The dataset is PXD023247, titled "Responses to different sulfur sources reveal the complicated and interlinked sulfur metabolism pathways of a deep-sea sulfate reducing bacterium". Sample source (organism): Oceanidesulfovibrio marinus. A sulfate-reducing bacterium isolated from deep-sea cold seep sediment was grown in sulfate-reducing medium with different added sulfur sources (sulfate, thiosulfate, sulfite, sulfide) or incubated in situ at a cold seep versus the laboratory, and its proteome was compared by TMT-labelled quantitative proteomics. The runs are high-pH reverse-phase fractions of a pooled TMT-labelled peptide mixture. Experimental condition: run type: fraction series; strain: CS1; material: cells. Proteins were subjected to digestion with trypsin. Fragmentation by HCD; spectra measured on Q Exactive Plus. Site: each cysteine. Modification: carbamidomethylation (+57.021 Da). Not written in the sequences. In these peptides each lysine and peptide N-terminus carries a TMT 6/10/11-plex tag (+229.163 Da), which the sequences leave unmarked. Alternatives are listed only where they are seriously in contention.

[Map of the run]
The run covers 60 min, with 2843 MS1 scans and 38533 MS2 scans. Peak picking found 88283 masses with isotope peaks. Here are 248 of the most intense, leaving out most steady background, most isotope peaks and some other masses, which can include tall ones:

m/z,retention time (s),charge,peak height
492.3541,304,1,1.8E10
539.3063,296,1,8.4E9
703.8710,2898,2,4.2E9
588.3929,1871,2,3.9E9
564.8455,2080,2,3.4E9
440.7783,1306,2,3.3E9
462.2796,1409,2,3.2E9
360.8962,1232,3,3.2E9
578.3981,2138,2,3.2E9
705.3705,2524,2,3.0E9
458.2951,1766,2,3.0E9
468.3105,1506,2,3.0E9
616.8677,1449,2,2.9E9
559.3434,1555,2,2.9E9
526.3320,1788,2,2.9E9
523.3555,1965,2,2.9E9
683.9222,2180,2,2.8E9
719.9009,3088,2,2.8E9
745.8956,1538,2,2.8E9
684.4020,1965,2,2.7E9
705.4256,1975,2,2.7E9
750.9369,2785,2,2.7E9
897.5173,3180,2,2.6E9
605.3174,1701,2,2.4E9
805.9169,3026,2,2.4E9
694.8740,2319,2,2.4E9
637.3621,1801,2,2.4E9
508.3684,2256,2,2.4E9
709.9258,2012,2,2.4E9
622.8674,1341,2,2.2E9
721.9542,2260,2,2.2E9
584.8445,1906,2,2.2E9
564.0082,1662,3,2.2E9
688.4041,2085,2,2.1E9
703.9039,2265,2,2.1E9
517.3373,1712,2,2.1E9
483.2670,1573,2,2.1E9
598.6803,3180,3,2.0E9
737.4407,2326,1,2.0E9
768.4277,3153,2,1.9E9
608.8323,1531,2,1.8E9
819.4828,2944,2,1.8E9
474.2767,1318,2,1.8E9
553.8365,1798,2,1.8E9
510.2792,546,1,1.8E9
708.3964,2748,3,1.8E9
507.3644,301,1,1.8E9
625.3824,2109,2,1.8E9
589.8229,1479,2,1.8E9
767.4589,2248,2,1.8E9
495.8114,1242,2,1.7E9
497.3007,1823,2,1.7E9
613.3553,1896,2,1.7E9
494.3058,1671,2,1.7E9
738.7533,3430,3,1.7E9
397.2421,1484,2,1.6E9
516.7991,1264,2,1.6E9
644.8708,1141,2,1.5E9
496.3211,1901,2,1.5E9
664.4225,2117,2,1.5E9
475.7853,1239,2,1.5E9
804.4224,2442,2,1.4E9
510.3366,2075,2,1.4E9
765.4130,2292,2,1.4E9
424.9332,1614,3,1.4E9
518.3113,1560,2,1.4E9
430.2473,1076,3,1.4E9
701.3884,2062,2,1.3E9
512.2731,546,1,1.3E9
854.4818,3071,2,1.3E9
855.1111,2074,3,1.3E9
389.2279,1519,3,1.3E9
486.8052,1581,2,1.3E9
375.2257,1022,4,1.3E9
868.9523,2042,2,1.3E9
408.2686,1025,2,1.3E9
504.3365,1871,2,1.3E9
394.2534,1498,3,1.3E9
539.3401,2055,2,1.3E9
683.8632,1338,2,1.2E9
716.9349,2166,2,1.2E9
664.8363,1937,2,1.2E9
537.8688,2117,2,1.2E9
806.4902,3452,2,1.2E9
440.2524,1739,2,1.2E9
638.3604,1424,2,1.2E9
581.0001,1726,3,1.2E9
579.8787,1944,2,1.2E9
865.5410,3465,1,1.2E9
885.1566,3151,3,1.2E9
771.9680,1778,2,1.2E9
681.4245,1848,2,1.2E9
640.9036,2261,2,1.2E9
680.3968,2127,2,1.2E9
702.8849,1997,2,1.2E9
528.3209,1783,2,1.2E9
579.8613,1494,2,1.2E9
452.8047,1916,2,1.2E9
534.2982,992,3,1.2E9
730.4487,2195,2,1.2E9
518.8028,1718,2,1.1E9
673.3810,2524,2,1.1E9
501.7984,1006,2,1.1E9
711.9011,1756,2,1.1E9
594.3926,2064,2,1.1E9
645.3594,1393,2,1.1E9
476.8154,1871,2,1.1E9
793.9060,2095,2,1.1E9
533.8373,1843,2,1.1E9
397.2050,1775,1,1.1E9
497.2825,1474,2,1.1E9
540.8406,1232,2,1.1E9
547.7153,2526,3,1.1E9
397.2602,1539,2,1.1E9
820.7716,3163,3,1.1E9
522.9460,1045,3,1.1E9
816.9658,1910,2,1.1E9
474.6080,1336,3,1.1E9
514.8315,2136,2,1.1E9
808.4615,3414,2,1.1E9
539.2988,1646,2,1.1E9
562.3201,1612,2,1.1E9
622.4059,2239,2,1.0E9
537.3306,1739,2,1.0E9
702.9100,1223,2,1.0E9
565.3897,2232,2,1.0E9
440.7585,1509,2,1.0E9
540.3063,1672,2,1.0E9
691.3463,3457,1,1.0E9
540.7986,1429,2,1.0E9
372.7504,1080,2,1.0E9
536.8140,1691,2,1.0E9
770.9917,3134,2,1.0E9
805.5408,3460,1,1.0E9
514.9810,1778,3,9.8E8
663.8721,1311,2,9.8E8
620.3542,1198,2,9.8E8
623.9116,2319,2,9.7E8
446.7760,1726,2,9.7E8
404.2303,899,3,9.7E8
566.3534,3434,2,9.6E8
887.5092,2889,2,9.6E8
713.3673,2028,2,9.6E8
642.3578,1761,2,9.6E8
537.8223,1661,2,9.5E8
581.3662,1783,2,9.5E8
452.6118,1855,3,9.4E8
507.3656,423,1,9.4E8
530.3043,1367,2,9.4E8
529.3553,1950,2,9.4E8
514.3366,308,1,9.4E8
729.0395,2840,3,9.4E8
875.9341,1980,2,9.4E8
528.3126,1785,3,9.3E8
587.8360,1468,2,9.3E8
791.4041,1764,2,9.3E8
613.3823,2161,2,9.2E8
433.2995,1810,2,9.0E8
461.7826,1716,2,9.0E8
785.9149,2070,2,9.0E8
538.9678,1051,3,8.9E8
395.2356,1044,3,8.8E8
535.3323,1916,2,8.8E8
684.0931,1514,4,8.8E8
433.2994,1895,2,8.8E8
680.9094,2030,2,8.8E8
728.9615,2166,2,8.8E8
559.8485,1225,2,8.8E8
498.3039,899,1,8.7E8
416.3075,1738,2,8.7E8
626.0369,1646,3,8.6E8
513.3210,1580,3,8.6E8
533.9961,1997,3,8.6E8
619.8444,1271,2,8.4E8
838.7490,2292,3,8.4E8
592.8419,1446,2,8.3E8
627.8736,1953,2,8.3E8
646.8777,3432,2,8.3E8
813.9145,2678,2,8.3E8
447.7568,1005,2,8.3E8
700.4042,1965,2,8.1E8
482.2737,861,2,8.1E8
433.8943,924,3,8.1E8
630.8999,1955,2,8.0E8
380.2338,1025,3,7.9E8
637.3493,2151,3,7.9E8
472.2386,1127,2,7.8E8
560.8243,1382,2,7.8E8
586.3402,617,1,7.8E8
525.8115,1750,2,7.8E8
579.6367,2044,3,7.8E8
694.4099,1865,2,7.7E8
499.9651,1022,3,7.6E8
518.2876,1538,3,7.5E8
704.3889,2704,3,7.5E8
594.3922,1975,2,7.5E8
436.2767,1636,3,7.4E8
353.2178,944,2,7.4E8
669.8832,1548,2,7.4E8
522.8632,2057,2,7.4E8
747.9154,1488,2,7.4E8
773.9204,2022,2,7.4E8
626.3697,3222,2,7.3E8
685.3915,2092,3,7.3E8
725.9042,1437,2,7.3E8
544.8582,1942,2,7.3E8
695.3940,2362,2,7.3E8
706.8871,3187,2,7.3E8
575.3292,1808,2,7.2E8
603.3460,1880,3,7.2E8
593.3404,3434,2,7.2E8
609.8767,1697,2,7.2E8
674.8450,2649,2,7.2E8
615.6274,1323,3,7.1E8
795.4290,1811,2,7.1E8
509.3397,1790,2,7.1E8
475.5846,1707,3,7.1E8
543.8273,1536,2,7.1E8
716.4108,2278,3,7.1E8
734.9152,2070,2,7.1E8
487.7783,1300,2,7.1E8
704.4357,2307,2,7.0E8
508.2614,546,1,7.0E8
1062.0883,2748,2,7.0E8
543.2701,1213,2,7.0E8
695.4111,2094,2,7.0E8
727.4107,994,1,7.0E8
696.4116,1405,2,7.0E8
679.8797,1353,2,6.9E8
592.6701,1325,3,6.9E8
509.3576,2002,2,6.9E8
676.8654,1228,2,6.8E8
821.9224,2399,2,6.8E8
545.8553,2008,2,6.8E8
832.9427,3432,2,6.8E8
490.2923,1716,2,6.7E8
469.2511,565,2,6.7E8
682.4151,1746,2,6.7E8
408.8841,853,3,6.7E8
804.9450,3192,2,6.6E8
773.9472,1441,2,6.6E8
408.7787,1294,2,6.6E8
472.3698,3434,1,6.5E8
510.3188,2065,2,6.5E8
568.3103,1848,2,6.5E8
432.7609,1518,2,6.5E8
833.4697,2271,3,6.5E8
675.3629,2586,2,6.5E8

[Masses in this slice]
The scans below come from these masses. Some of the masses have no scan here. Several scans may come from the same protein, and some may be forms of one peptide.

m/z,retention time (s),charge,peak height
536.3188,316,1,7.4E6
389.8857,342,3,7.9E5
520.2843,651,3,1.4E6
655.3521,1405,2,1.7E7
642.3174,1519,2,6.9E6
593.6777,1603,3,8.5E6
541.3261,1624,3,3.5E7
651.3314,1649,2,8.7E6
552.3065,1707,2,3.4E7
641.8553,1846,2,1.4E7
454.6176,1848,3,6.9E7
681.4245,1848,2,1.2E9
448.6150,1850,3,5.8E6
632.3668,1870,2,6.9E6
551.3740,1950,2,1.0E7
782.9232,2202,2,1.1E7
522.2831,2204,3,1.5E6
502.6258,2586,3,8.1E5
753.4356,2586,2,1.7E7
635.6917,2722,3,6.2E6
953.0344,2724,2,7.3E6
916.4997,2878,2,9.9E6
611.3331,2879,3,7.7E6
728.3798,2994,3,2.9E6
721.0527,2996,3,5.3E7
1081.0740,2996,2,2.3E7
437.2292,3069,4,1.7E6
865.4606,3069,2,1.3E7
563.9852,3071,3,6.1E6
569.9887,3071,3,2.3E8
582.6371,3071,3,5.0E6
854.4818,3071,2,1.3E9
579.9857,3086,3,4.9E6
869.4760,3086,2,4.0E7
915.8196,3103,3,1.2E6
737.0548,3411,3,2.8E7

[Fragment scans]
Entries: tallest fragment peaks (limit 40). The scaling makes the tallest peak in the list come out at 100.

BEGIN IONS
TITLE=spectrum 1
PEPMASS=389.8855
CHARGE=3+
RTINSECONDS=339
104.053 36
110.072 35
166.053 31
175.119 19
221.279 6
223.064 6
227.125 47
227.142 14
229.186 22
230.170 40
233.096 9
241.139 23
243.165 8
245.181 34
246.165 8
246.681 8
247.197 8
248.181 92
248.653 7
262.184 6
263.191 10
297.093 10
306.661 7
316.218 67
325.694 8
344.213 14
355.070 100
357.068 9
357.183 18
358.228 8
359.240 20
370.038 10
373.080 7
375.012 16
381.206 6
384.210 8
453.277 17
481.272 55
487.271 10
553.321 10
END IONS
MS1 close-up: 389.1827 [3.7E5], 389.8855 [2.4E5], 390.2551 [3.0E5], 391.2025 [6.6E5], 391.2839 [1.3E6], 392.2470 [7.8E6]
Assignment: QEQGHALR (confidence 0.90)
From: Methionine biosynthesis protein MetW (metW, A0ABX6NGH1)
Marked peaks: [(175.12, "y1"), (359.24, "y3"), (248.65, "y4(2+)"), (553.32, "y5"), (358.23, "b1"), (487.27, "b2"), (384.21, "prec-NH3(3+)"), (110.07, "immonium H"), (230.17, "intact tag")]

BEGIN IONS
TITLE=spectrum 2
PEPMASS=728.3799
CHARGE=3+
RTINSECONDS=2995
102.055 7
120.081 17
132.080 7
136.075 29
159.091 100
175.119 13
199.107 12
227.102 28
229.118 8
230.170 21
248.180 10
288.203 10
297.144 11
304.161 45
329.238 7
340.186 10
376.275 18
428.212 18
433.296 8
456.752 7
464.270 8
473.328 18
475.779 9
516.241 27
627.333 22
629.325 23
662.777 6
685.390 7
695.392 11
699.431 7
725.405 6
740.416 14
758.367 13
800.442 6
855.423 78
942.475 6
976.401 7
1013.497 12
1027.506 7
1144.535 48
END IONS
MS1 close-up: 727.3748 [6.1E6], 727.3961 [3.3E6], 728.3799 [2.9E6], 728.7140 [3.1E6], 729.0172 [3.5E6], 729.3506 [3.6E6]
Assignment: no confident match

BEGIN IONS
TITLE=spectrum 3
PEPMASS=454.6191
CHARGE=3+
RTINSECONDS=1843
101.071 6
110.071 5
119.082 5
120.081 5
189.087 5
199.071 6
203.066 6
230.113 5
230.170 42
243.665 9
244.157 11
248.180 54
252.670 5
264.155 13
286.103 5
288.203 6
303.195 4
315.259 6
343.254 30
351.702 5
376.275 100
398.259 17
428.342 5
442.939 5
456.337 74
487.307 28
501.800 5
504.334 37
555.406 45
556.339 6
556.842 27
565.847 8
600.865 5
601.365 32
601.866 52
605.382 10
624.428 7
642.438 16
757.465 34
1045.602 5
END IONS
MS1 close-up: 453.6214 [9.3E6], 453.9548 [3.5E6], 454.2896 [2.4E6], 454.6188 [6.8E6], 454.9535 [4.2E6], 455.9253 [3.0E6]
Assignment: LIVSDTQK (confidence 0.99)
From: ACT domain-containing protein (DQK91_07130, A0A6P1ZK42)
Marked peaks: [(376.28, "y1"), (504.33, "y2"), (252.67, "y2(2+)"), (605.38, "y3"), (303.20, "y3(2+)"), (343.25, "b1"), (456.34, "b2"), (555.41, "b3"), (642.44, "b4"), (757.47, "b5"), (487.31, "y2-NH3"), (244.16, "y2-NH3(2+)"), (351.70, "y4-H2O(2+)"), (624.43, "b4-H2O"), (315.26, "a1"), (428.34, "a2"), (203.07, "internal SD"), (230.11, "internal TQ"), (101.07, "immonium Q"), (230.17, "intact tag")]

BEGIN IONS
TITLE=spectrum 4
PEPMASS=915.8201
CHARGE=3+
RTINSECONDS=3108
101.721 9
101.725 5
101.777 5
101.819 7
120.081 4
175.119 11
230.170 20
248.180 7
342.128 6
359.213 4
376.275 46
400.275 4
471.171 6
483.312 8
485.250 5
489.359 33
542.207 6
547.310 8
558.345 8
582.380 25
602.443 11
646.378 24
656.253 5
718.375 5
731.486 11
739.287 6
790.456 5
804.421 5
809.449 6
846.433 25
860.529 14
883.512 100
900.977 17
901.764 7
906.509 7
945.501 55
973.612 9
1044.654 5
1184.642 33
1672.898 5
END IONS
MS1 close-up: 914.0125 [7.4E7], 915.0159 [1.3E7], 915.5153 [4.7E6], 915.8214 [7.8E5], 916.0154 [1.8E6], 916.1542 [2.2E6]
Assignment: AVGTCQVPNEEAN(deam)TALEEILK (confidence 0.50); alternatively AVGTCQVPN(deam)EEANTALEEILK (confidence 0.45)
From: Exopolyphosphatase (DQK91_06970, A0A6P1ZKI2)
Marked peaks, assuming the first: [(376.28, "y1"), (489.36, "y2"), (602.44, "y3"), (731.49, "y4"), (860.53, "y5"), (973.61, "y6"), (1044.65, "y7"), (900.98, "y14(2+)"), (400.28, "b2"), (558.35, "b4"), (718.38, "b5"), (846.43, "b6"), (945.50, "b7"), (656.25, "internal PNEEAN(deam)"), (230.17, "intact tag")]

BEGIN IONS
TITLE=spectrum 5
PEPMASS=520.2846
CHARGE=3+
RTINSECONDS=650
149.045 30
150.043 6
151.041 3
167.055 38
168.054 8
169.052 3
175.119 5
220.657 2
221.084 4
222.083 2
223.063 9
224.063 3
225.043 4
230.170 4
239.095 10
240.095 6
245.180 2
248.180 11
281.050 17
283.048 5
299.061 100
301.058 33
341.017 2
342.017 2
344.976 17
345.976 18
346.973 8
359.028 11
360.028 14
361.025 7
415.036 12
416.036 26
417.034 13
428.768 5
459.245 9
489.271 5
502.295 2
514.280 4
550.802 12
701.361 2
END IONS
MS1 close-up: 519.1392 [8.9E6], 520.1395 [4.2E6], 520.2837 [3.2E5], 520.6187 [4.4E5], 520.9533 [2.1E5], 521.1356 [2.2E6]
Assignment: KGPDEN(deam)HFR (confidence 0.30)
From: Menaquinone biosynthesis decarboxylase (E8L03_19460, A0ABX6NMV2), if the peptide is right
Marked peaks: [(175.12, "y1"), (459.25, "y3"), (428.77, "b4(2+)"), (550.80, "b6(2+)"), (514.28, "prec-H2O(3+)"), (230.17, "intact tag")]

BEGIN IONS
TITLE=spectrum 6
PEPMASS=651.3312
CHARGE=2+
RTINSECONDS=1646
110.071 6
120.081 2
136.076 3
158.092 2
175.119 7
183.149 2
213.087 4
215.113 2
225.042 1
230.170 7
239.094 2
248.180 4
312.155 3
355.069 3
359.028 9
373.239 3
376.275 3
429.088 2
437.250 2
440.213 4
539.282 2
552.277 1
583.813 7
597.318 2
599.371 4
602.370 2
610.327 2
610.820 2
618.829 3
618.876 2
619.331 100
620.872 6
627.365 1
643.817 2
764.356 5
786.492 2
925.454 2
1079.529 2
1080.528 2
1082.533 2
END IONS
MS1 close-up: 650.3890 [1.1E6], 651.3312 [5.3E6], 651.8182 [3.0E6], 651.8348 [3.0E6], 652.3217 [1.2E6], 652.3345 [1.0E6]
Assignment: M(ox)NTVFTMGR (confidence 0.90)
From: Exopolyphosphatase (DQK91_06970, A0A6P1ZKI2)
Marked peaks: [(175.12, "y1"), (925.45, "y8"), (158.09, "y1-NH3"), (215.11, "y2-NH3"), (627.37, "b4-CH4SO"), (619.33, "prec-CH4SO(2+)"), (120.08, "immonium F"), (230.17, "intact tag")]

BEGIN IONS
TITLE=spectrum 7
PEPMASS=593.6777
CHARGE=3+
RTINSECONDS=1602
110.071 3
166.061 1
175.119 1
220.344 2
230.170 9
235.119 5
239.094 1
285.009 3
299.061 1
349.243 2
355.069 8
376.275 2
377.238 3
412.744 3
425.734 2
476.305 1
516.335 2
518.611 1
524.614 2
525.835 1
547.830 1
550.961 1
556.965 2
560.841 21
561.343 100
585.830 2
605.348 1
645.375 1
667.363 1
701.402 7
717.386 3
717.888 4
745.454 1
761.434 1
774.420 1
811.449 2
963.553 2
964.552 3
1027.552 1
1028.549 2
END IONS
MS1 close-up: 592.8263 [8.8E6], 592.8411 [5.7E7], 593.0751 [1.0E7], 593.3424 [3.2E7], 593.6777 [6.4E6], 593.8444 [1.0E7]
Assignment: EALKENGFTVGR (confidence 0.50)
From: ACT domain-containing protein (DQK91_07130, A0A6P1ZK42), if the peptide is right
Marked peaks: [(175.12, "y1"), (230.17, "intact tag")]

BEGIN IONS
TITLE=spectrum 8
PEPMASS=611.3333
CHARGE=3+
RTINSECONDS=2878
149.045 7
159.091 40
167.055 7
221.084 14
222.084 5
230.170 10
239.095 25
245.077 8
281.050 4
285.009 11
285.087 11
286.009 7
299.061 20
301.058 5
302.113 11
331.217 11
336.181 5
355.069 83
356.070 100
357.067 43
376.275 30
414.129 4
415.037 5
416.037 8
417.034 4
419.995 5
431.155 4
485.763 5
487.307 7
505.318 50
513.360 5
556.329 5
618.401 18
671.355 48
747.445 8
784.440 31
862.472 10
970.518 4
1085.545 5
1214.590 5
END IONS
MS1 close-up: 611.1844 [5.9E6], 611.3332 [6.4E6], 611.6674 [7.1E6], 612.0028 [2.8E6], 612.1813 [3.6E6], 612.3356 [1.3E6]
Assignment: TPQDIWDEIEK (confidence 0.99)
From: AcrB/AcrD/AcrF family protein (E8L03_18590, A0ABX6NJI0)
Marked peaks: [(376.28, "y1"), (505.32, "y2"), (618.40, "y3"), (747.45, "y4"), (862.47, "y5"), (331.22, "b1"), (556.33, "b3"), (671.36, "b4"), (784.44, "b5"), (970.52, "b6"), (1085.55, "b7"), (1214.59, "b8"), (487.31, "y2-H2O"), (431.16, "internal WDE"), (159.09, "immonium W"), (230.17, "intact tag")]

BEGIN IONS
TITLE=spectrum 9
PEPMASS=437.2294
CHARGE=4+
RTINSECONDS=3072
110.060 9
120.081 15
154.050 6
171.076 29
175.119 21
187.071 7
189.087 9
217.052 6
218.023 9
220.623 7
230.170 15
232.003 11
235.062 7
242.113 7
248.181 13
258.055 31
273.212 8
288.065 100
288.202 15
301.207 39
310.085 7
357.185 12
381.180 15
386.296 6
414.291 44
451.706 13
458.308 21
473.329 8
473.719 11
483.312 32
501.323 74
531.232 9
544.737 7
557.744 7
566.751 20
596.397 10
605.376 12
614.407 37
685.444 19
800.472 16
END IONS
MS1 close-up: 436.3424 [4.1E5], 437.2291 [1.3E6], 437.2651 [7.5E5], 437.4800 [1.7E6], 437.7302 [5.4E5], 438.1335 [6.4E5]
Assignment: ALSLADTSDFGILR, carrying a calcium ion in place of two protons (+37.947 Da) at an undetermined site (confidence 0.90)
From: ACT domain-containing protein (DQK91_07130, A0A6P1ZK42)
Marked peaks: [(175.12, "y1"), (288.20, "y2"), (458.31, "y4"), (605.38, "y5"), (473.72, "y8(2+)"), (531.23, "y9(2+)"), (566.75, "y10(2+)"), (301.21, "b1"), (414.29, "b2"), (501.32, "b3"), (614.41, "b4"), (685.44, "b5"), (800.47, "b6"), (557.74, "y10-H2O(2+)"), (483.31, "b3-H2O"), (596.40, "b4-H2O"), (273.21, "a1"), (386.30, "a2"), (473.33, "a3"), (171.08, "internal TS-H2O"), (187.07, "internal AD"), (189.09, "internal TS"), (120.08, "immonium F"), (230.17, "intact tag")]

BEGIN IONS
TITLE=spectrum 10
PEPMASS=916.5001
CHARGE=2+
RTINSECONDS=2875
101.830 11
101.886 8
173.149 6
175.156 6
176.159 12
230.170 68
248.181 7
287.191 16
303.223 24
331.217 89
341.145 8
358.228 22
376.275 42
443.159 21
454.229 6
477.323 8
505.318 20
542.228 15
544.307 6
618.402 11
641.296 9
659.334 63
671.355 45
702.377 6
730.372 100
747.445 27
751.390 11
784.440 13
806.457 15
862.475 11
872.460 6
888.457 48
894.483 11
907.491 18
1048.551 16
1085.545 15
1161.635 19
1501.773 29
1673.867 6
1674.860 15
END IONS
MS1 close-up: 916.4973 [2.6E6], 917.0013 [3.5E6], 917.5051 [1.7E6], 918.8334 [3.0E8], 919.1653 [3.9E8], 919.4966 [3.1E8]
The same neutral mass as scan 8, in a different charge state and at about the same time. Recurring here: that scan's b4, b5, b7, y1, y2, y3, y4 and y5.
Assignment: TPQDIWDEIEK (confidence 0.99)
From: AcrB/AcrD/AcrF family protein (E8L03_18590, A0ABX6NJI0)
Marked peaks: [(376.28, "y1"), (505.32, "y2"), (618.40, "y3"), (747.45, "y4"), (862.48, "y5"), (1048.55, "y6"), (1161.64, "y7"), (1501.77, "y10"), (751.39, "y10(2+)"), (331.22, "b1"), (671.36, "b4"), (784.44, "b5"), (1085.55, "b7"), (303.22, "a1"), (907.49, "prec-H2O(2+)"), (341.15, "internal PQD"), (454.23, "internal PQDI"), (230.17, "intact tag")]

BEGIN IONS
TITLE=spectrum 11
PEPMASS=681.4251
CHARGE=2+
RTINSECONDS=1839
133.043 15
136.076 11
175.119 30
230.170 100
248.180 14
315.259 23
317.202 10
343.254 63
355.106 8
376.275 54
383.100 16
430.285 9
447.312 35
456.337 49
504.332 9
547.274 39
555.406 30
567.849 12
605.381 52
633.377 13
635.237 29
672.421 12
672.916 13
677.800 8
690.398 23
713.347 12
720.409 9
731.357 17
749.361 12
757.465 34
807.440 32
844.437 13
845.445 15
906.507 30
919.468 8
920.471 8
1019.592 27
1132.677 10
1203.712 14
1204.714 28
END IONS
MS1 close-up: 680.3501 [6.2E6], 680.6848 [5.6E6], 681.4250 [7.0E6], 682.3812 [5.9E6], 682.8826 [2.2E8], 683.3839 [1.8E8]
The same neutral mass as scan 3, in a different charge state and at about the same time. Shared peaks include that scan's b1, b2, b3, b5, y1, y2 and y3.
Assignment: LIVSDTQK (confidence 0.99)
From: ACT domain-containing protein (DQK91_07130, A0A6P1ZK42)
Marked peaks: [(376.28, "y1"), (504.33, "y2"), (605.38, "y3"), (720.41, "y4"), (807.44, "y5"), (906.51, "y6"), (1019.59, "y7"), (343.25, "b1"), (456.34, "b2"), (555.41, "b3"), (757.47, "b5"), (315.26, "a1"), (672.42, "prec-H2O(2+)"), (672.92, "prec-NH3(2+)"), (230.17, "intact tag")]

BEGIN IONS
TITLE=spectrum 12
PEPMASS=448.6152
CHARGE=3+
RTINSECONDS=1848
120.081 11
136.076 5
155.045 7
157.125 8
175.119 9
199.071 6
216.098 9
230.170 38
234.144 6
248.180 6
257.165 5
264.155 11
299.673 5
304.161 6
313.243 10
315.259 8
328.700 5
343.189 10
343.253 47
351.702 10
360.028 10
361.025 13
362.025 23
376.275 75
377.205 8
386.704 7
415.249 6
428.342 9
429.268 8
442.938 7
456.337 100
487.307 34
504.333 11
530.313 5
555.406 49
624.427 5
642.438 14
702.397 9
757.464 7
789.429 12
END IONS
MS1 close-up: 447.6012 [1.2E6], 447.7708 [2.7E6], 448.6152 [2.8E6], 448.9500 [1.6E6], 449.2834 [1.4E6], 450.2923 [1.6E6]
Relative to scan 3, the neutral mass is about 18.01 Da lighter. The peaks in common include scan 3's b1, b2, b3, b4, b5, y1 and y2.
Assignment: LIVSDT(-h2o)QK (confidence 0.80); alternatively LIVSD(-h2o)TQK (confidence 0.05)
From: ACT domain-containing protein (DQK91_07130, A0A6P1ZK42)
Marked peaks, assuming the first: [(376.28, "y1"), (504.33, "y2"), (702.40, "y4"), (351.70, "y4(2+)"), (789.43, "y5"), (343.25, "b1"), (456.34, "b2"), (555.41, "b3"), (642.44, "b4"), (757.46, "b5"), (487.31, "y2-NH3"), (343.19, "y4-NH3(2+)"), (386.70, "y5-NH3(2+)"), (624.43, "b4-H2O"), (315.26, "a1"), (428.34, "a2"), (442.94, "prec-NH3(3+)"), (199.07, "internal DT(-h2o)"), (230.17, "intact tag")]

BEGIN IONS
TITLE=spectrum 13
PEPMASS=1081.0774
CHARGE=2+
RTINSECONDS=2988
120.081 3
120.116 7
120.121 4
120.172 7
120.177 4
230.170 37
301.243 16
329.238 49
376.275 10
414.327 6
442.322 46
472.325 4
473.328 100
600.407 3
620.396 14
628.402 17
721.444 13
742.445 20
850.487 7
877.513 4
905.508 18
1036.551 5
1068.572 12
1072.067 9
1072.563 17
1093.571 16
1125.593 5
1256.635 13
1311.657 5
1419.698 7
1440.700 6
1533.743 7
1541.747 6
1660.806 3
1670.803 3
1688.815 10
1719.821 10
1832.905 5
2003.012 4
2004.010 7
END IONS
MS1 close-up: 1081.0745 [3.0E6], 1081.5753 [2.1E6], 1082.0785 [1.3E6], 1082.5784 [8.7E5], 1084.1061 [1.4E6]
Assignment: VIWNYYGGEETFPK (confidence 0.99)
From: Exopolyphosphatase (DQK91_06970, A0A6P1ZKI2)
Marked peaks: [(376.28, "y1"), (473.33, "y2"), (620.40, "y3"), (721.44, "y4"), (850.49, "y5"), (1036.55, "y7"), (1093.57, "y8"), (1256.64, "y9"), (1419.70, "y10"), (1533.74, "y11"), (1719.82, "y12"), (1832.91, "y13"), (329.24, "b1"), (442.32, "b2"), (628.40, "b3"), (742.45, "b4"), (905.51, "b5"), (1068.57, "b6"), (1125.59, "b7"), (1311.66, "b9"), (1440.70, "b10"), (1541.75, "b11"), (1688.82, "b12"), (1670.80, "b12-H2O"), (301.24, "a1"), (414.33, "a2"), (600.41, "a3"), (877.51, "a5"), (1072.07, "prec-H2O(2+)"), (1072.56, "prec-NH3(2+)"), (120.08, "immonium F"), (230.17, "intact tag")]

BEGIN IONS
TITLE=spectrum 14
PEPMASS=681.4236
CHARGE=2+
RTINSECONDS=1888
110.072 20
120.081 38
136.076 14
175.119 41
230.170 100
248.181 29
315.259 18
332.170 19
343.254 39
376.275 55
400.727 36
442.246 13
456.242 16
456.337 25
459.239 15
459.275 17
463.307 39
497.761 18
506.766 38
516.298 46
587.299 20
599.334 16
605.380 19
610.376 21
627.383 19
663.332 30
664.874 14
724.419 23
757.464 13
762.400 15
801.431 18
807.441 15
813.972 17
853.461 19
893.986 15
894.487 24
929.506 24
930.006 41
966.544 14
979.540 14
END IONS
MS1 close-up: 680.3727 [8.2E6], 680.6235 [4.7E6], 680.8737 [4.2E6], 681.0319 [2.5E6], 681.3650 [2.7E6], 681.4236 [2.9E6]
The same neutral mass as scan 3, at another charge. The peaks in common include scan 3's b1, b2, b5, y1 and y3.
Assignment: LIVSDTQK (confidence 0.99)
From: ACT domain-containing protein (DQK91_07130, A0A6P1ZK42)
Marked peaks: [(376.28, "y1"), (605.38, "y3"), (807.44, "y5"), (343.25, "b1"), (456.34, "b2"), (757.46, "b5"), (315.26, "a1"), (230.17, "intact tag")]

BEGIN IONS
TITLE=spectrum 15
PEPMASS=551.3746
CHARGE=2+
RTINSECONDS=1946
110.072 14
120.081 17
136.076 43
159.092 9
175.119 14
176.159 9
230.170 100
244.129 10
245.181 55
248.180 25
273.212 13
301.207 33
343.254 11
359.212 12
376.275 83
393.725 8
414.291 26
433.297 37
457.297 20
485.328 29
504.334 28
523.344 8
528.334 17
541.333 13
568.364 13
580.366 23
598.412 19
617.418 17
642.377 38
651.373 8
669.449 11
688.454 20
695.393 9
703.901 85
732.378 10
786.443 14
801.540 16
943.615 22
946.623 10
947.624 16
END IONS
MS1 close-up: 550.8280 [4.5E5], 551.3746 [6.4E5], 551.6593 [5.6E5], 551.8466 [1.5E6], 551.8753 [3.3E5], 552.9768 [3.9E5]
Assignment: ALAAIGK (confidence 0.45); alternatively ALAIAGK (confidence 0.25)
From: TIR domain-containing protein (DQK91_16555, A0A6P1ZD03), if the peptide is right
Marked peaks, assuming the first: [(376.28, "y1"), (433.30, "y2"), (617.42, "y4"), (688.45, "y5"), (801.54, "y6"), (301.21, "b1"), (414.29, "b2"), (485.33, "b3"), (669.45, "b5"), (273.21, "a1"), (230.17, "intact tag")]

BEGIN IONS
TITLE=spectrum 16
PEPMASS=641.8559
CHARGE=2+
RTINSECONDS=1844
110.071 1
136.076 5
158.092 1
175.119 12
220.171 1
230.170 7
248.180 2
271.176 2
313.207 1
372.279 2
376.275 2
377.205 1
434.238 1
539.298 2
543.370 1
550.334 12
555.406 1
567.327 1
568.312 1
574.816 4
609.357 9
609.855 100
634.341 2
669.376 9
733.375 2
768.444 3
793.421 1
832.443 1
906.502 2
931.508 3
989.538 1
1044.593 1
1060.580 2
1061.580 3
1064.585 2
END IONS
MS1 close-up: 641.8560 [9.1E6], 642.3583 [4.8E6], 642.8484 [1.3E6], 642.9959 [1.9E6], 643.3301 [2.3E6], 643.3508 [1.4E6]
Assignment: M(ox)LQDVYLR (confidence 0.99)
From: Serine protease (DQK91_16920, A0A6P1ZEB2)
Marked peaks: [(175.12, "y1"), (550.33, "y4"), (793.42, "y6"), (906.50, "y7"), (377.21, "b1"), (733.38, "b4"), (832.44, "b5"), (158.09, "y1-NH3"), (271.18, "y2-NH3"), (434.24, "y3-NH3"), (669.38, "b4-CH4SO"), (768.44, "b5-CH4SO"), (931.51, "b6-CH4SO"), (1044.59, "b7-CH4SO"), (609.86, "prec-CH4SO(2+)"), (136.08, "immonium Y"), (230.17, "intact tag")]

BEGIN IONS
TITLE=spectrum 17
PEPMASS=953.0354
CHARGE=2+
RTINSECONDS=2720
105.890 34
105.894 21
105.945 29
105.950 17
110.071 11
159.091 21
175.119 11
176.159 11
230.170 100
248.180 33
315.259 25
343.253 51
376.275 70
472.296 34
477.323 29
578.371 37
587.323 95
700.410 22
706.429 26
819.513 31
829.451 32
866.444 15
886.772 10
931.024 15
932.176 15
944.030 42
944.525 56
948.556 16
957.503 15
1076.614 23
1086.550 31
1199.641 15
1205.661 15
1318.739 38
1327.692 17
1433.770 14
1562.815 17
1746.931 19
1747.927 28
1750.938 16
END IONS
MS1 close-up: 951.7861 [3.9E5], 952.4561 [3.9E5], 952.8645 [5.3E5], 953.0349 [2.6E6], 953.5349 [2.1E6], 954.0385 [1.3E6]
Assignment: IEDLEQELQTTK (confidence 0.99)
From: PAS domain S-box protein (E8L03_00310, A0ABX6ND12)
Marked peaks: [(376.28, "y1"), (477.32, "y2"), (578.37, "y3"), (706.43, "y4"), (819.51, "y5"), (948.56, "y6"), (1076.61, "y7"), (1205.66, "y8"), (1318.74, "y9"), (1433.77, "y10"), (1562.82, "y11"), (343.25, "b1"), (472.30, "b2"), (587.32, "b3"), (700.41, "b4"), (829.45, "b5"), (957.50, "b6"), (1086.55, "b7"), (1199.64, "b8"), (1327.69, "b9"), (315.26, "a1"), (944.03, "prec-H2O(2+)"), (944.53, "prec-NH3(2+)"), (230.17, "intact tag")]

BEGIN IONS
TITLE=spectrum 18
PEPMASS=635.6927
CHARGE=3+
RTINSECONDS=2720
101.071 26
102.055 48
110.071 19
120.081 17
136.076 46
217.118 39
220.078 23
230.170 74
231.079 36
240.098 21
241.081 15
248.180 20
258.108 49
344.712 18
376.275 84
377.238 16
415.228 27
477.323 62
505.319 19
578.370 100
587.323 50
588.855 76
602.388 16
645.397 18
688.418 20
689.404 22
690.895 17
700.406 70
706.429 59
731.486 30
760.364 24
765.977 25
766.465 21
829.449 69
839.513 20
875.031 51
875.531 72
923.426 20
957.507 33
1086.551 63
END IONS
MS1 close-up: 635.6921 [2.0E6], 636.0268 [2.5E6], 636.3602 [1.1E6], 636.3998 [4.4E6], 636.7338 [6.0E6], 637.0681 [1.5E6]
Same neutral mass as scan 17, at another charge and at about the same time. The peaks in common include scan 17's b4, b5, b6, b7, y1, y2, y3 and y4.
Assignment: IEDLEQELQTTK (confidence 0.99)
From: PAS domain S-box protein (E8L03_00310, A0ABX6ND12)
Marked peaks: [(376.28, "y1"), (477.32, "y2"), (578.37, "y3"), (706.43, "y4"), (587.32, "b3"), (700.41, "b4"), (829.45, "b5"), (957.51, "b6"), (1086.55, "b7"), (688.42, "y4-H2O"), (689.40, "y4-NH3"), (344.71, "y4-H2O(2+)"), (240.10, "internal EQ-H2O"), (258.11, "internal EQ"), (101.07, "immonium Q"), (102.06, "immonium E"), (230.17, "intact tag")]

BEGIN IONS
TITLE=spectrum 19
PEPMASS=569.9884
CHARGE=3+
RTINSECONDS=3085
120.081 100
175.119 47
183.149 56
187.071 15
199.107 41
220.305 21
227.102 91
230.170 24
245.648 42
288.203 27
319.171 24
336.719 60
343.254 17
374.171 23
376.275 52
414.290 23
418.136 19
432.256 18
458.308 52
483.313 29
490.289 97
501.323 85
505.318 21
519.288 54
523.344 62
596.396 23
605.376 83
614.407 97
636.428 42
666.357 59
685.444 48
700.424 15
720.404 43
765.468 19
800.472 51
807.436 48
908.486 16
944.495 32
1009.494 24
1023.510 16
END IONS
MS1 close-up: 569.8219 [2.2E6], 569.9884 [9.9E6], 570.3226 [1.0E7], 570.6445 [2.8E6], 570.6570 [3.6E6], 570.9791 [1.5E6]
Against scan 9, the neutral mass is about 37.95 Da lighter. Recurring here: scan 9's b3, b4, b5, b6, y1, y2, y4 and y5.
Assignment: ALSLADTSDFGILR (confidence 0.98)
From: ACT domain-containing protein (DQK91_07130, A0A6P1ZK42)
Marked peaks: [(175.12, "y1"), (288.20, "y2"), (458.31, "y4"), (605.38, "y5"), (720.40, "y6"), (807.44, "y7"), (908.49, "y8"), (1023.51, "y9"), (414.29, "b2"), (501.32, "b3"), (614.41, "b4"), (685.44, "b5"), (800.47, "b6"), (483.31, "b3-H2O"), (596.40, "b4-H2O"), (187.07, "internal AD"), (120.08, "immonium F"), (230.17, "intact tag")]

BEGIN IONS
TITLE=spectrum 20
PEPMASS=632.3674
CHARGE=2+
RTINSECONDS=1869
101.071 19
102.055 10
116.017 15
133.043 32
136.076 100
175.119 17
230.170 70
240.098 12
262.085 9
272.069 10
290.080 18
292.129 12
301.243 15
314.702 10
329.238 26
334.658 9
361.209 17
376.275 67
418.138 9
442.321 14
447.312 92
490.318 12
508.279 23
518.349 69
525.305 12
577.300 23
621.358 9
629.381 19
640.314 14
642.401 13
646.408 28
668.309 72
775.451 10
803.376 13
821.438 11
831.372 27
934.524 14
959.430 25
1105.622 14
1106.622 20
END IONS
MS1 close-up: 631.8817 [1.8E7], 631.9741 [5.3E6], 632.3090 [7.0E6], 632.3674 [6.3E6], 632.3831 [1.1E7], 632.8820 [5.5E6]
Assignment: NLEYVVAAR (confidence 0.60); alternatively VLEIGGGFSR (confidence 0.05)
From: ABC transporter permease (DQK91_13140, A0A6P1ZIY1), if the peptide is right
Marked peaks, assuming the first: [(175.12, "y1"), (102.06, "immonium E"), (136.08, "immonium Y"), (230.17, "intact tag")]
Apparently also in the isolation window: MFCYQCEQAAK, charge 3, m/z 631.97; its peaks: y1 376.28, y2 447.31, b2 508.28, y3 518.35, y4 646.41, b3 668.31, y5 775.45, b4 831.37, b5 959.43

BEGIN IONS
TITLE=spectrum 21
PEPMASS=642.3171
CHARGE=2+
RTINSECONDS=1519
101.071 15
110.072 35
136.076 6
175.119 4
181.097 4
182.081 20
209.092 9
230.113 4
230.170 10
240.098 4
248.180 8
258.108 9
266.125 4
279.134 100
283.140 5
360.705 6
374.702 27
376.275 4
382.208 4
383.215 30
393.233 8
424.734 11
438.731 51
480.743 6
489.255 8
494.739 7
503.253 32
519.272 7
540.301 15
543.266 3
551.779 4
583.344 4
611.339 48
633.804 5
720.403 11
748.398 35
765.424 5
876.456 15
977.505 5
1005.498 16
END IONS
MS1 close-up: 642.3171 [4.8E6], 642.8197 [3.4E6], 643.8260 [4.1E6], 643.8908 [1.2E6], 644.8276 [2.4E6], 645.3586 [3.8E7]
Assignment: YFAHQEPY (confidence 0.99)
From: Exopolyphosphatase (DQK91_06970, A0A6P1ZKI2)
Marked peaks: [(182.08, "y1"), (279.13, "y2"), (393.23, "b1"), (540.30, "b2"), (611.34, "b3"), (748.40, "b4"), (374.70, "b4(2+)"), (876.46, "b5"), (438.73, "b5(2+)"), (1005.50, "b6"), (503.25, "b6(2+)"), (551.78, "b7(2+)"), (494.74, "b6-NH3(2+)"), (543.27, "b7-NH3(2+)"), (583.34, "a3"), (720.40, "a4"), (977.51, "a6"), (633.80, "prec-NH3(2+)"), (230.11, "internal QE-CO"), (240.10, "internal QE-H2O"), (258.11, "internal QE"), (266.13, "internal HQ"), (101.07, "immonium Q"), (110.07, "immonium H"), (136.08, "immonium Y"), (230.17, "intact tag")]

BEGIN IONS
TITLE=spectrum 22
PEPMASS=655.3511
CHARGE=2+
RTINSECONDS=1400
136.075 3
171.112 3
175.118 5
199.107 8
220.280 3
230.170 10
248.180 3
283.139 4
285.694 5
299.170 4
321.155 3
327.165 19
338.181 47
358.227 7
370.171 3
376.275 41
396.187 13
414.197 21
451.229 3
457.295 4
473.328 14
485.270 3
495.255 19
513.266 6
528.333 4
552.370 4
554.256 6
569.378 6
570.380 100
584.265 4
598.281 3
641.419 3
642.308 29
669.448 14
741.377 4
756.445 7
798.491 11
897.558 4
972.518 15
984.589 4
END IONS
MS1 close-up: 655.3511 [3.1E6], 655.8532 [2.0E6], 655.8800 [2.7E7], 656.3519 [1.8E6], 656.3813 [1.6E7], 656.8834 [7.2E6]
Assignment: QVAIDTDYR (confidence 0.99)
From: Methionine biosynthesis protein MetW (metW, A0ABX6NGH1)
Marked peaks: [(175.12, "y1"), (338.18, "y2"), (554.26, "y4"), (358.23, "b1"), (457.30, "b2"), (528.33, "b3"), (641.42, "b4"), (756.45, "b5"), (972.52, "b7"), (321.16, "y2-NH3"), (136.08, "immonium Y"), (230.17, "intact tag")]

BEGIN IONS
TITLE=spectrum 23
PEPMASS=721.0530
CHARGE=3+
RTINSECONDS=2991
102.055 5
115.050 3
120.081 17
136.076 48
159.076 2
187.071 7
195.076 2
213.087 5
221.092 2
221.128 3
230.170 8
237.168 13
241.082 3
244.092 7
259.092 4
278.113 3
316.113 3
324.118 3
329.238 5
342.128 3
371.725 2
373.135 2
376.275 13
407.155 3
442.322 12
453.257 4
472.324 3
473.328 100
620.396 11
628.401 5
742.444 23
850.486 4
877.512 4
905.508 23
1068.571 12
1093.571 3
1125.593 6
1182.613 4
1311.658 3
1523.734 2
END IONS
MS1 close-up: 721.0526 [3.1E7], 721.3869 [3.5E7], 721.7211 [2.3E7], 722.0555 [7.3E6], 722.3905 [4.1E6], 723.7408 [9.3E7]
The same neutral mass as scan 13, in a different charge state and at about the same time. Shared peaks include that scan's b6, b7, b9, y1, y2, y3, y5 and y8.
Assignment: VIWNYYGGEETFPK (confidence 0.99)
From: Exopolyphosphatase (DQK91_06970, A0A6P1ZKI2)
Marked peaks: [(376.28, "y1"), (473.33, "y2"), (237.17, "y2(2+)"), (620.40, "y3"), (850.49, "y5"), (1093.57, "y8"), (329.24, "b1"), (442.32, "b2"), (628.40, "b3"), (742.44, "b4"), (905.51, "b5"), (1068.57, "b6"), (1125.59, "b7"), (1182.61, "b8"), (1311.66, "b9"), (1523.73, "b11-H2O"), (877.51, "a5"), (115.05, "internal GG"), (159.08, "internal GE-CO"), (187.07, "internal GE"), (221.09, "internal YG"), (241.08, "internal EE-H2O"), (244.09, "internal GGE"), (259.09, "internal EE"), (278.11, "internal NY"), (316.11, "internal GEE"), (373.14, "internal GGEE"), (407.16, "internal YGGE"), (102.06, "immonium E"), (120.08, "immonium F"), (136.08, "immonium Y"), (230.17, "intact tag")]

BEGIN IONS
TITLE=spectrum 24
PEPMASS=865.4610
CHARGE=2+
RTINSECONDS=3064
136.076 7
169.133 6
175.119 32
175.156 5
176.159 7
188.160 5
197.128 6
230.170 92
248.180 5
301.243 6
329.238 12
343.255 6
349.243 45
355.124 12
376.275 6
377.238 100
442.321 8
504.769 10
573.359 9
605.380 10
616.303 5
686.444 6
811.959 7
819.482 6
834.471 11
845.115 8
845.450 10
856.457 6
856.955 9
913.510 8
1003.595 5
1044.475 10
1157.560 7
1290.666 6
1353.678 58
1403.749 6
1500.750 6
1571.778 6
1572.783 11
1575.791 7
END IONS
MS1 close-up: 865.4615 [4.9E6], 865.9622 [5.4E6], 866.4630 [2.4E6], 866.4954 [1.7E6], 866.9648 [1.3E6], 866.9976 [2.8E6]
Assignment: FPVLTNAFGSYER (confidence 0.90)
From: Menaquinone biosynthesis decarboxylase (E8L03_19460, A0ABX6NMV2)
Marked peaks: [(175.12, "y1"), (1044.48, "y9"), (1157.56, "y10"), (1353.68, "y12"), (377.24, "b1"), (573.36, "b3"), (686.44, "b4"), (349.24, "a1"), (856.46, "prec-H2O(2+)"), (169.13, "internal PV-CO"), (197.13, "internal PV"), (136.08, "immonium Y"), (230.17, "intact tag"), (856.96, "prec-H2O(2+) M+1")]

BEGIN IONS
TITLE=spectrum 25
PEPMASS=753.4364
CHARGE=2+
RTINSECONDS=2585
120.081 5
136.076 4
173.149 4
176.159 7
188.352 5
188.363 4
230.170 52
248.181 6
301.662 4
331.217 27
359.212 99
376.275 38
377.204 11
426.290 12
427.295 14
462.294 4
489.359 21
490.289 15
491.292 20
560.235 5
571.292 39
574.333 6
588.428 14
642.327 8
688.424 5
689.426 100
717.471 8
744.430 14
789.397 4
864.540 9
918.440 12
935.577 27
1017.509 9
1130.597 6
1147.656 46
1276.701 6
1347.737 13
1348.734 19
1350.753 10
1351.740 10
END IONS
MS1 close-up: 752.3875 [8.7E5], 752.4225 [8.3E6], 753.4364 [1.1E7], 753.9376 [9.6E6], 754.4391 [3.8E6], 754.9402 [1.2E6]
Assignment: EPDAFEVLK (confidence 0.99)
From: PAS domain S-box protein (E8L03_00310, A0ABX6ND12)
Marked peaks: [(376.28, "y1"), (489.36, "y2"), (588.43, "y3"), (717.47, "y4"), (864.54, "y5"), (935.58, "y6"), (1147.66, "y8"), (574.33, "y8(2+)"), (359.21, "b1"), (571.29, "b3"), (642.33, "b4"), (789.40, "b5"), (918.44, "b6"), (1017.51, "b7"), (1130.60, "b8"), (331.22, "a1"), (744.43, "prec-H2O(2+)"), (560.24, "internal PDAFE"), (120.08, "immonium F"), (230.17, "intact tag")]

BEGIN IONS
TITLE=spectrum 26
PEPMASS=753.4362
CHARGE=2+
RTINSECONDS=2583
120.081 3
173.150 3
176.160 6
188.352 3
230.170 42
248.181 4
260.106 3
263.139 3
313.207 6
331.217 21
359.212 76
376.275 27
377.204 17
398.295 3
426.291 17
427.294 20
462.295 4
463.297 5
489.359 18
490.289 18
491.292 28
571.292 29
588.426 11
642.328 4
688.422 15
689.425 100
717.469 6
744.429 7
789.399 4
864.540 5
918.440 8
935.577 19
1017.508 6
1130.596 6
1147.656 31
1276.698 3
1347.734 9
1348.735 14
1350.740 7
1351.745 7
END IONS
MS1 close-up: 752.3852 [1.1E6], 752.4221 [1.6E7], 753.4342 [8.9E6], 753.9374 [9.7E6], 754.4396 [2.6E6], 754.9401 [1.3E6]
The same precursor as scan 25 and at about the same time. Shared peaks include scan 25's b8, y1, y2, y3, y4, y5, y6 and y8.
Assignment: EPDAFEVLK (confidence 0.99)
From: PAS domain S-box protein (E8L03_00310, A0ABX6ND12)
Marked peaks: [(376.28, "y1"), (489.36, "y2"), (588.43, "y3"), (717.47, "y4"), (864.54, "y5"), (935.58, "y6"), (1147.66, "y8"), (359.21, "b1"), (571.29, "b3"), (642.33, "b4"), (789.40, "b5"), (918.44, "b6"), (1017.51, "b7"), (1130.60, "b8"), (331.22, "a1"), (744.43, "prec-H2O(2+)"), (120.08, "immonium F"), (230.17, "intact tag")]

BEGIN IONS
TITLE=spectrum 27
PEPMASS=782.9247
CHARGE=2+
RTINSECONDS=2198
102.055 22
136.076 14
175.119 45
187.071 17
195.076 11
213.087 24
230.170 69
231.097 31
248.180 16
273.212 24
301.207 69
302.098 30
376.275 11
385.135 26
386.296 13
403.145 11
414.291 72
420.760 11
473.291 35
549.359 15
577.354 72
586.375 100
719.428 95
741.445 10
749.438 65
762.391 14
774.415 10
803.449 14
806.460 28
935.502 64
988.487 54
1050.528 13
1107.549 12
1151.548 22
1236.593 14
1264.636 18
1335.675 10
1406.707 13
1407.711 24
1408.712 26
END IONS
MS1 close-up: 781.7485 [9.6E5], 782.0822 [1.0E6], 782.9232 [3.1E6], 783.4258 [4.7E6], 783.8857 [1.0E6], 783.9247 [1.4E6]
Assignment: ALYPECNLSLR (confidence 0.99)
From: Exopolyphosphatase (DQK91_06970, A0A6P1ZKI2)
Marked peaks: [(175.12, "y1"), (762.39, "y6"), (988.49, "y8"), (1151.55, "y9"), (1264.64, "y10"), (301.21, "b1"), (414.29, "b2"), (577.35, "b3"), (803.45, "b5"), (273.21, "a1"), (386.30, "a2"), (549.36, "a3"), (102.06, "immonium E"), (136.08, "immonium Y"), (230.17, "intact tag")]

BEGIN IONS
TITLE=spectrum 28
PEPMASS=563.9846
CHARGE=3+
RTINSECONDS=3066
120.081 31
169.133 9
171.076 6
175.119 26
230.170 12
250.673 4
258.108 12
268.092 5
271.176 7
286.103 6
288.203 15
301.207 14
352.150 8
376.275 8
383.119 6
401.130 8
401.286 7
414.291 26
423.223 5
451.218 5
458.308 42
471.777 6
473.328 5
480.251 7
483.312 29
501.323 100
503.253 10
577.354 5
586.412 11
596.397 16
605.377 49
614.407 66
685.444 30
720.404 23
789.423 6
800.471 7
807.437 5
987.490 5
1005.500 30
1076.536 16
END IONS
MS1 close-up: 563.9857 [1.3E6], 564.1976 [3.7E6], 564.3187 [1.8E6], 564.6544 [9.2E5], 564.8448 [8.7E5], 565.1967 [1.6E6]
Compared with scan 19, this peptide measures about 18.01 Da lighter. The peaks in common include that scan's b5, b6, y1, y2, y4, y5, y6 and y7. Shifted by that mass: scan 19's y9 to 1005.50.
Assignment: ALSLADT(-h2o)SDFGILR (confidence 0.70); alternatively ALSLADTS(-h2o)DFGILR (confidence 0.15)
From: ACT domain-containing protein (DQK91_07130, A0A6P1ZK42)
Marked peaks, assuming the first: [(175.12, "y1"), (288.20, "y2"), (401.29, "y3"), (458.31, "y4"), (605.38, "y5"), (720.40, "y6"), (807.44, "y7"), (1005.50, "y9"), (503.25, "y9(2+)"), (1076.54, "y10"), (301.21, "b1"), (414.29, "b2"), (501.32, "b3"), (614.41, "b4"), (685.44, "b5"), (800.47, "b6"), (271.18, "y2-NH3"), (789.42, "y7-H2O"), (987.49, "y9-H2O"), (483.31, "b3-H2O"), (596.40, "b4-H2O"), (473.33, "a3"), (586.41, "a4"), (171.08, "internal T(-h2o)S"), (268.09, "internal DT(-h2o)S-H2O"), (286.10, "internal DT(-h2o)S"), (401.13, "internal DT(-h2o)SD"), (120.08, "immonium F"), (230.17, "intact tag")]

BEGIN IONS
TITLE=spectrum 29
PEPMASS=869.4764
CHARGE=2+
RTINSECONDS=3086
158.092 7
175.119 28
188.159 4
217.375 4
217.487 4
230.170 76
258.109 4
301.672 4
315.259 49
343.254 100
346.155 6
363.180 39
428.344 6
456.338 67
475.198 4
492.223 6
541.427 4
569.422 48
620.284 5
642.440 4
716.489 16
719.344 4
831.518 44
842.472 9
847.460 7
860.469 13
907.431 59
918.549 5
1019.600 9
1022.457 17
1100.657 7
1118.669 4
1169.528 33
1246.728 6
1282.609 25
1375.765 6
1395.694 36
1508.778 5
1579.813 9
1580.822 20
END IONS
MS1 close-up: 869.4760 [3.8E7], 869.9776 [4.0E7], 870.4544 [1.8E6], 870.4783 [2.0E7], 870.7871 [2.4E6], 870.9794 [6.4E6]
Assignment: ILLFDSTVQEGMR (confidence 0.99)
From: Serine protease (DQK91_16920, A0A6P1ZEB2)
Marked peaks: [(175.12, "y1"), (363.18, "y3"), (492.22, "y4"), (620.28, "y5"), (719.34, "y6"), (907.43, "y8"), (1022.46, "y9"), (1169.53, "y10"), (1282.61, "y11"), (1395.69, "y12"), (343.25, "b1"), (456.34, "b2"), (569.42, "b3"), (716.49, "b4"), (831.52, "b5"), (918.55, "b6"), (1019.60, "b7"), (1118.67, "b8"), (1246.73, "b9"), (1375.77, "b10"), (158.09, "y1-NH3"), (346.16, "y3-NH3"), (475.20, "y4-NH3"), (1100.66, "b8-H2O"), (315.26, "a1"), (428.34, "a2"), (541.43, "a3"), (860.47, "prec-H2O(2+)"), (258.11, "internal QE"), (230.17, "intact tag")]

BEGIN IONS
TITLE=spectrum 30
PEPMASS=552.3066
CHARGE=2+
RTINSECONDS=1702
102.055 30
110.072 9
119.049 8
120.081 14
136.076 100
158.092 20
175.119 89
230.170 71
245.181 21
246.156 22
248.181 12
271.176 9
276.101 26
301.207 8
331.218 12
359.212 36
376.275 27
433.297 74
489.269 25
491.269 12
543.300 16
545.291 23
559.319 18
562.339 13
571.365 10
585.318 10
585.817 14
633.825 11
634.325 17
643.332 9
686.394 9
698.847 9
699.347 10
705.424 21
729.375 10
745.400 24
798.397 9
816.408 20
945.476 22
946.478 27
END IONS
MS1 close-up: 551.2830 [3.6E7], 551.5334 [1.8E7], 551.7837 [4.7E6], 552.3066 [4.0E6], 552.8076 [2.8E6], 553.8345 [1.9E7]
Assignment: EWPSSLR (confidence 0.99)
From: Menaquinone biosynthesis decarboxylase (E8L03_19460, A0ABX6NMV2)
Marked peaks: [(175.12, "y1"), (559.32, "y5"), (745.40, "y6"), (359.21, "b1"), (545.29, "b2"), (729.38, "b4"), (816.41, "b5"), (158.09, "y1-NH3"), (271.18, "y2-NH3"), (798.40, "b5-H2O"), (331.22, "a1"), (543.30, "prec-H2O(2+)"), (102.06, "immonium E"), (230.17, "intact tag")]

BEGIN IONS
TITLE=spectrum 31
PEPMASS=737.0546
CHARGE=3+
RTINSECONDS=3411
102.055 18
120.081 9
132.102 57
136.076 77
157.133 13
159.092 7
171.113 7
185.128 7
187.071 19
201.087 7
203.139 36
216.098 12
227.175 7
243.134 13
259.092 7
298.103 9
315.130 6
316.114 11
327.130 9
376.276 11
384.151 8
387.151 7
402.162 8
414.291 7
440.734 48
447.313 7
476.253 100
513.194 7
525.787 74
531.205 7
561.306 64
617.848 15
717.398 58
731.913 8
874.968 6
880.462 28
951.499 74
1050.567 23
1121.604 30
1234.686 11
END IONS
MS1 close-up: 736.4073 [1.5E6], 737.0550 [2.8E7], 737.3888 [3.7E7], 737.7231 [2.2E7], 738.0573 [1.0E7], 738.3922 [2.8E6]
Assignment: AISSEYAVALLESQGEEAI (confidence 0.99)
From: Serine protease (DQK91_16920, A0A6P1ZEB2)
Marked peaks: [(132.10, "y1"), (203.14, "y2"), (414.29, "b2"), (717.40, "b5"), (880.46, "b6"), (951.50, "b7"), (1050.57, "b8"), (1121.60, "b9"), (1234.69, "b10"), (185.13, "y2-H2O"), (171.11, "internal AV"), (187.07, "internal GE"), (201.09, "internal EA"), (216.10, "internal SQ"), (227.18, "internal LL"), (243.13, "internal LE"), (259.09, "internal EE"), (298.10, "internal GEE-H2O"), (315.13, "internal QGE"), (316.11, "internal GEE"), (387.15, "internal GEEA"), (402.16, "internal ESQG"), (102.06, "immonium E"), (136.08, "immonium Y")]

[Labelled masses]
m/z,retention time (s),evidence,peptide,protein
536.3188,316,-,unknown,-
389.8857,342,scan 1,QEQGHALR,metW
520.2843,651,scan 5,KGPDEN(deam)HFR (only a guess),"Menaquinone biosynthesis decarboxylase (A0ABX6NMV2), if the peptide is right"
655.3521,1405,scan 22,QVAIDTDYR,metW
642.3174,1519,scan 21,YFAHQEPY,Exopolyphosphatase (A0A6P1ZKI2)
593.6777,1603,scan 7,EALKENGFTVGR (uncertain),"ACT domain-containing protein (A0A6P1ZK42), if the peptide is right"
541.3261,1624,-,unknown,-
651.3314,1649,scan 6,M(ox)NTVFTMGR,Exopolyphosphatase (A0A6P1ZKI2)
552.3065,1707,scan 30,EWPSSLR,Menaquinone biosynthesis decarboxylase (A0ABX6NMV2)
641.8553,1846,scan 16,M(ox)LQDVYLR,Serine protease (A0A6P1ZEB2)
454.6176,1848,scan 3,LIVSDTQK,ACT domain-containing protein (A0A6P1ZK42)
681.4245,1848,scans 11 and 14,LIVSDTQK,ACT domain-containing protein (A0A6P1ZK42)
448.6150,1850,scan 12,LIVSDT(-h2o)QK (site uncertain),ACT domain-containing protein (A0A6P1ZK42)
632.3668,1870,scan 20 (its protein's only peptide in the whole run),NLEYVVAAR (uncertain),"ABC transporter permease (A0A6P1ZIY1), if the peptide is right (rests on one peptide)"
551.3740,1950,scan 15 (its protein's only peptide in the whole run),ALAAIGK (only a guess),"TIR domain-containing protein (A0A6P1ZD03), if the peptide is right (rests on one peptide)"
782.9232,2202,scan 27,ALYPECNLSLR,Exopolyphosphatase (A0A6P1ZKI2)
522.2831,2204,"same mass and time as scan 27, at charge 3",ALYPECNLSLR,Exopolyphosphatase (A0A6P1ZKI2)
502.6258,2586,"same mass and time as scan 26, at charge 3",EPDAFEVLK,PAS domain S-box protein (A0ABX6ND12)
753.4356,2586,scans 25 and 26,EPDAFEVLK,PAS domain S-box protein (A0ABX6ND12)
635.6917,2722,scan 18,IEDLEQELQTTK,PAS domain S-box protein (A0ABX6ND12)
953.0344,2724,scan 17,IEDLEQELQTTK,PAS domain S-box protein (A0ABX6ND12)
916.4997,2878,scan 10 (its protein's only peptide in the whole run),TPQDIWDEIEK,AcrB/AcrD/AcrF family protein (A0ABX6NJI0) (rests on one peptide)
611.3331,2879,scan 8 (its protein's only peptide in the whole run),TPQDIWDEIEK,AcrB/AcrD/AcrF family protein (A0ABX6NJI0) (rests on one peptide)
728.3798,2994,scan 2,unknown,-
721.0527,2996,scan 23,VIWNYYGGEETFPK,Exopolyphosphatase (A0A6P1ZKI2)
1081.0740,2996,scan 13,VIWNYYGGEETFPK,Exopolyphosphatase (A0A6P1ZKI2)
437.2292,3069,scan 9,ALSLADTSDFGILR + a calcium ion in place of two protons (+37.947 Da) (site open),ACT domain-containing protein (A0A6P1ZK42)
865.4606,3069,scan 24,FPVLTNAFGSYER,Menaquinone biosynthesis decarboxylase (A0ABX6NMV2)
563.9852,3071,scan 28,ALSLADT(-h2o)SDFGILR (site uncertain),ACT domain-containing protein (A0A6P1ZK42)
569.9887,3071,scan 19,ALSLADTSDFGILR,ACT domain-containing protein (A0A6P1ZK42)
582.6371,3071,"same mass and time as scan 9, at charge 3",ALSLADTSDFGILR with a calcium ion in place of two protons (+37.947 Da) (unlocalised),ACT domain-containing protein (A0A6P1ZK42)
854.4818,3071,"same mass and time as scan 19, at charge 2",ALSLADTSDFGILR,ACT domain-containing protein (A0A6P1ZK42)
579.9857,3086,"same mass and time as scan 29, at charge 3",ILLFDSTVQEGMR,Serine protease (A0A6P1ZEB2)
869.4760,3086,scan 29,ILLFDSTVQEGMR,Serine protease (A0A6P1ZEB2)
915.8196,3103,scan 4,AVGTCQVPNEEAN(deam)TALEEILK (site uncertain),Exopolyphosphatase (A0A6P1ZKI2)
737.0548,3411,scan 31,AISSEYAVALLESQGEEAI,Serine protease (A0A6P1ZEB2)

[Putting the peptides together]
- Scans 1 and 22: 2 peptides of Methionine biosynthesis protein MetW (metW, A0ABX6NGH1). These scans cover residues 166-182 of its 200 residues.
- Scans 3, 9, 11, 12, 14, 19 and 28: 2 peptides of ACT domain-containing protein (DQK91_07130, A0A6P1ZK42). These scans cover residues 33-54 of its 143 residues. Scan 7 may belong here too.
- Scans 4, 6, 13, 21, 23 and 27: 5 peptides of Exopolyphosphatase (DQK91_06970, A0A6P1ZKI2). These scans cover residues 90-103, 186-193, 228-238, 246-254 and 279-299 of its 306 residues.
- Scans 16, 29 and 31: 3 peptides of Serine protease (DQK91_16920, A0A6P1ZEB2). These scans cover residues 1-8, 151-163 and 206-224 of its 224 residues.
- Scans 17, 18, 25 and 26: 2 peptides of PAS domain S-box protein (E8L03_00310, A0ABX6ND12). These scans cover residues 300-308 and 667-678 of its 984 residues.
- Scans 24 and 30: 2 peptides of Menaquinone biosynthesis decarboxylase (E8L03_19460, A0ABX6NMV2). These scans cover residues 57-69 and 457-463 of its 495 residues. Scan 5 may belong here too.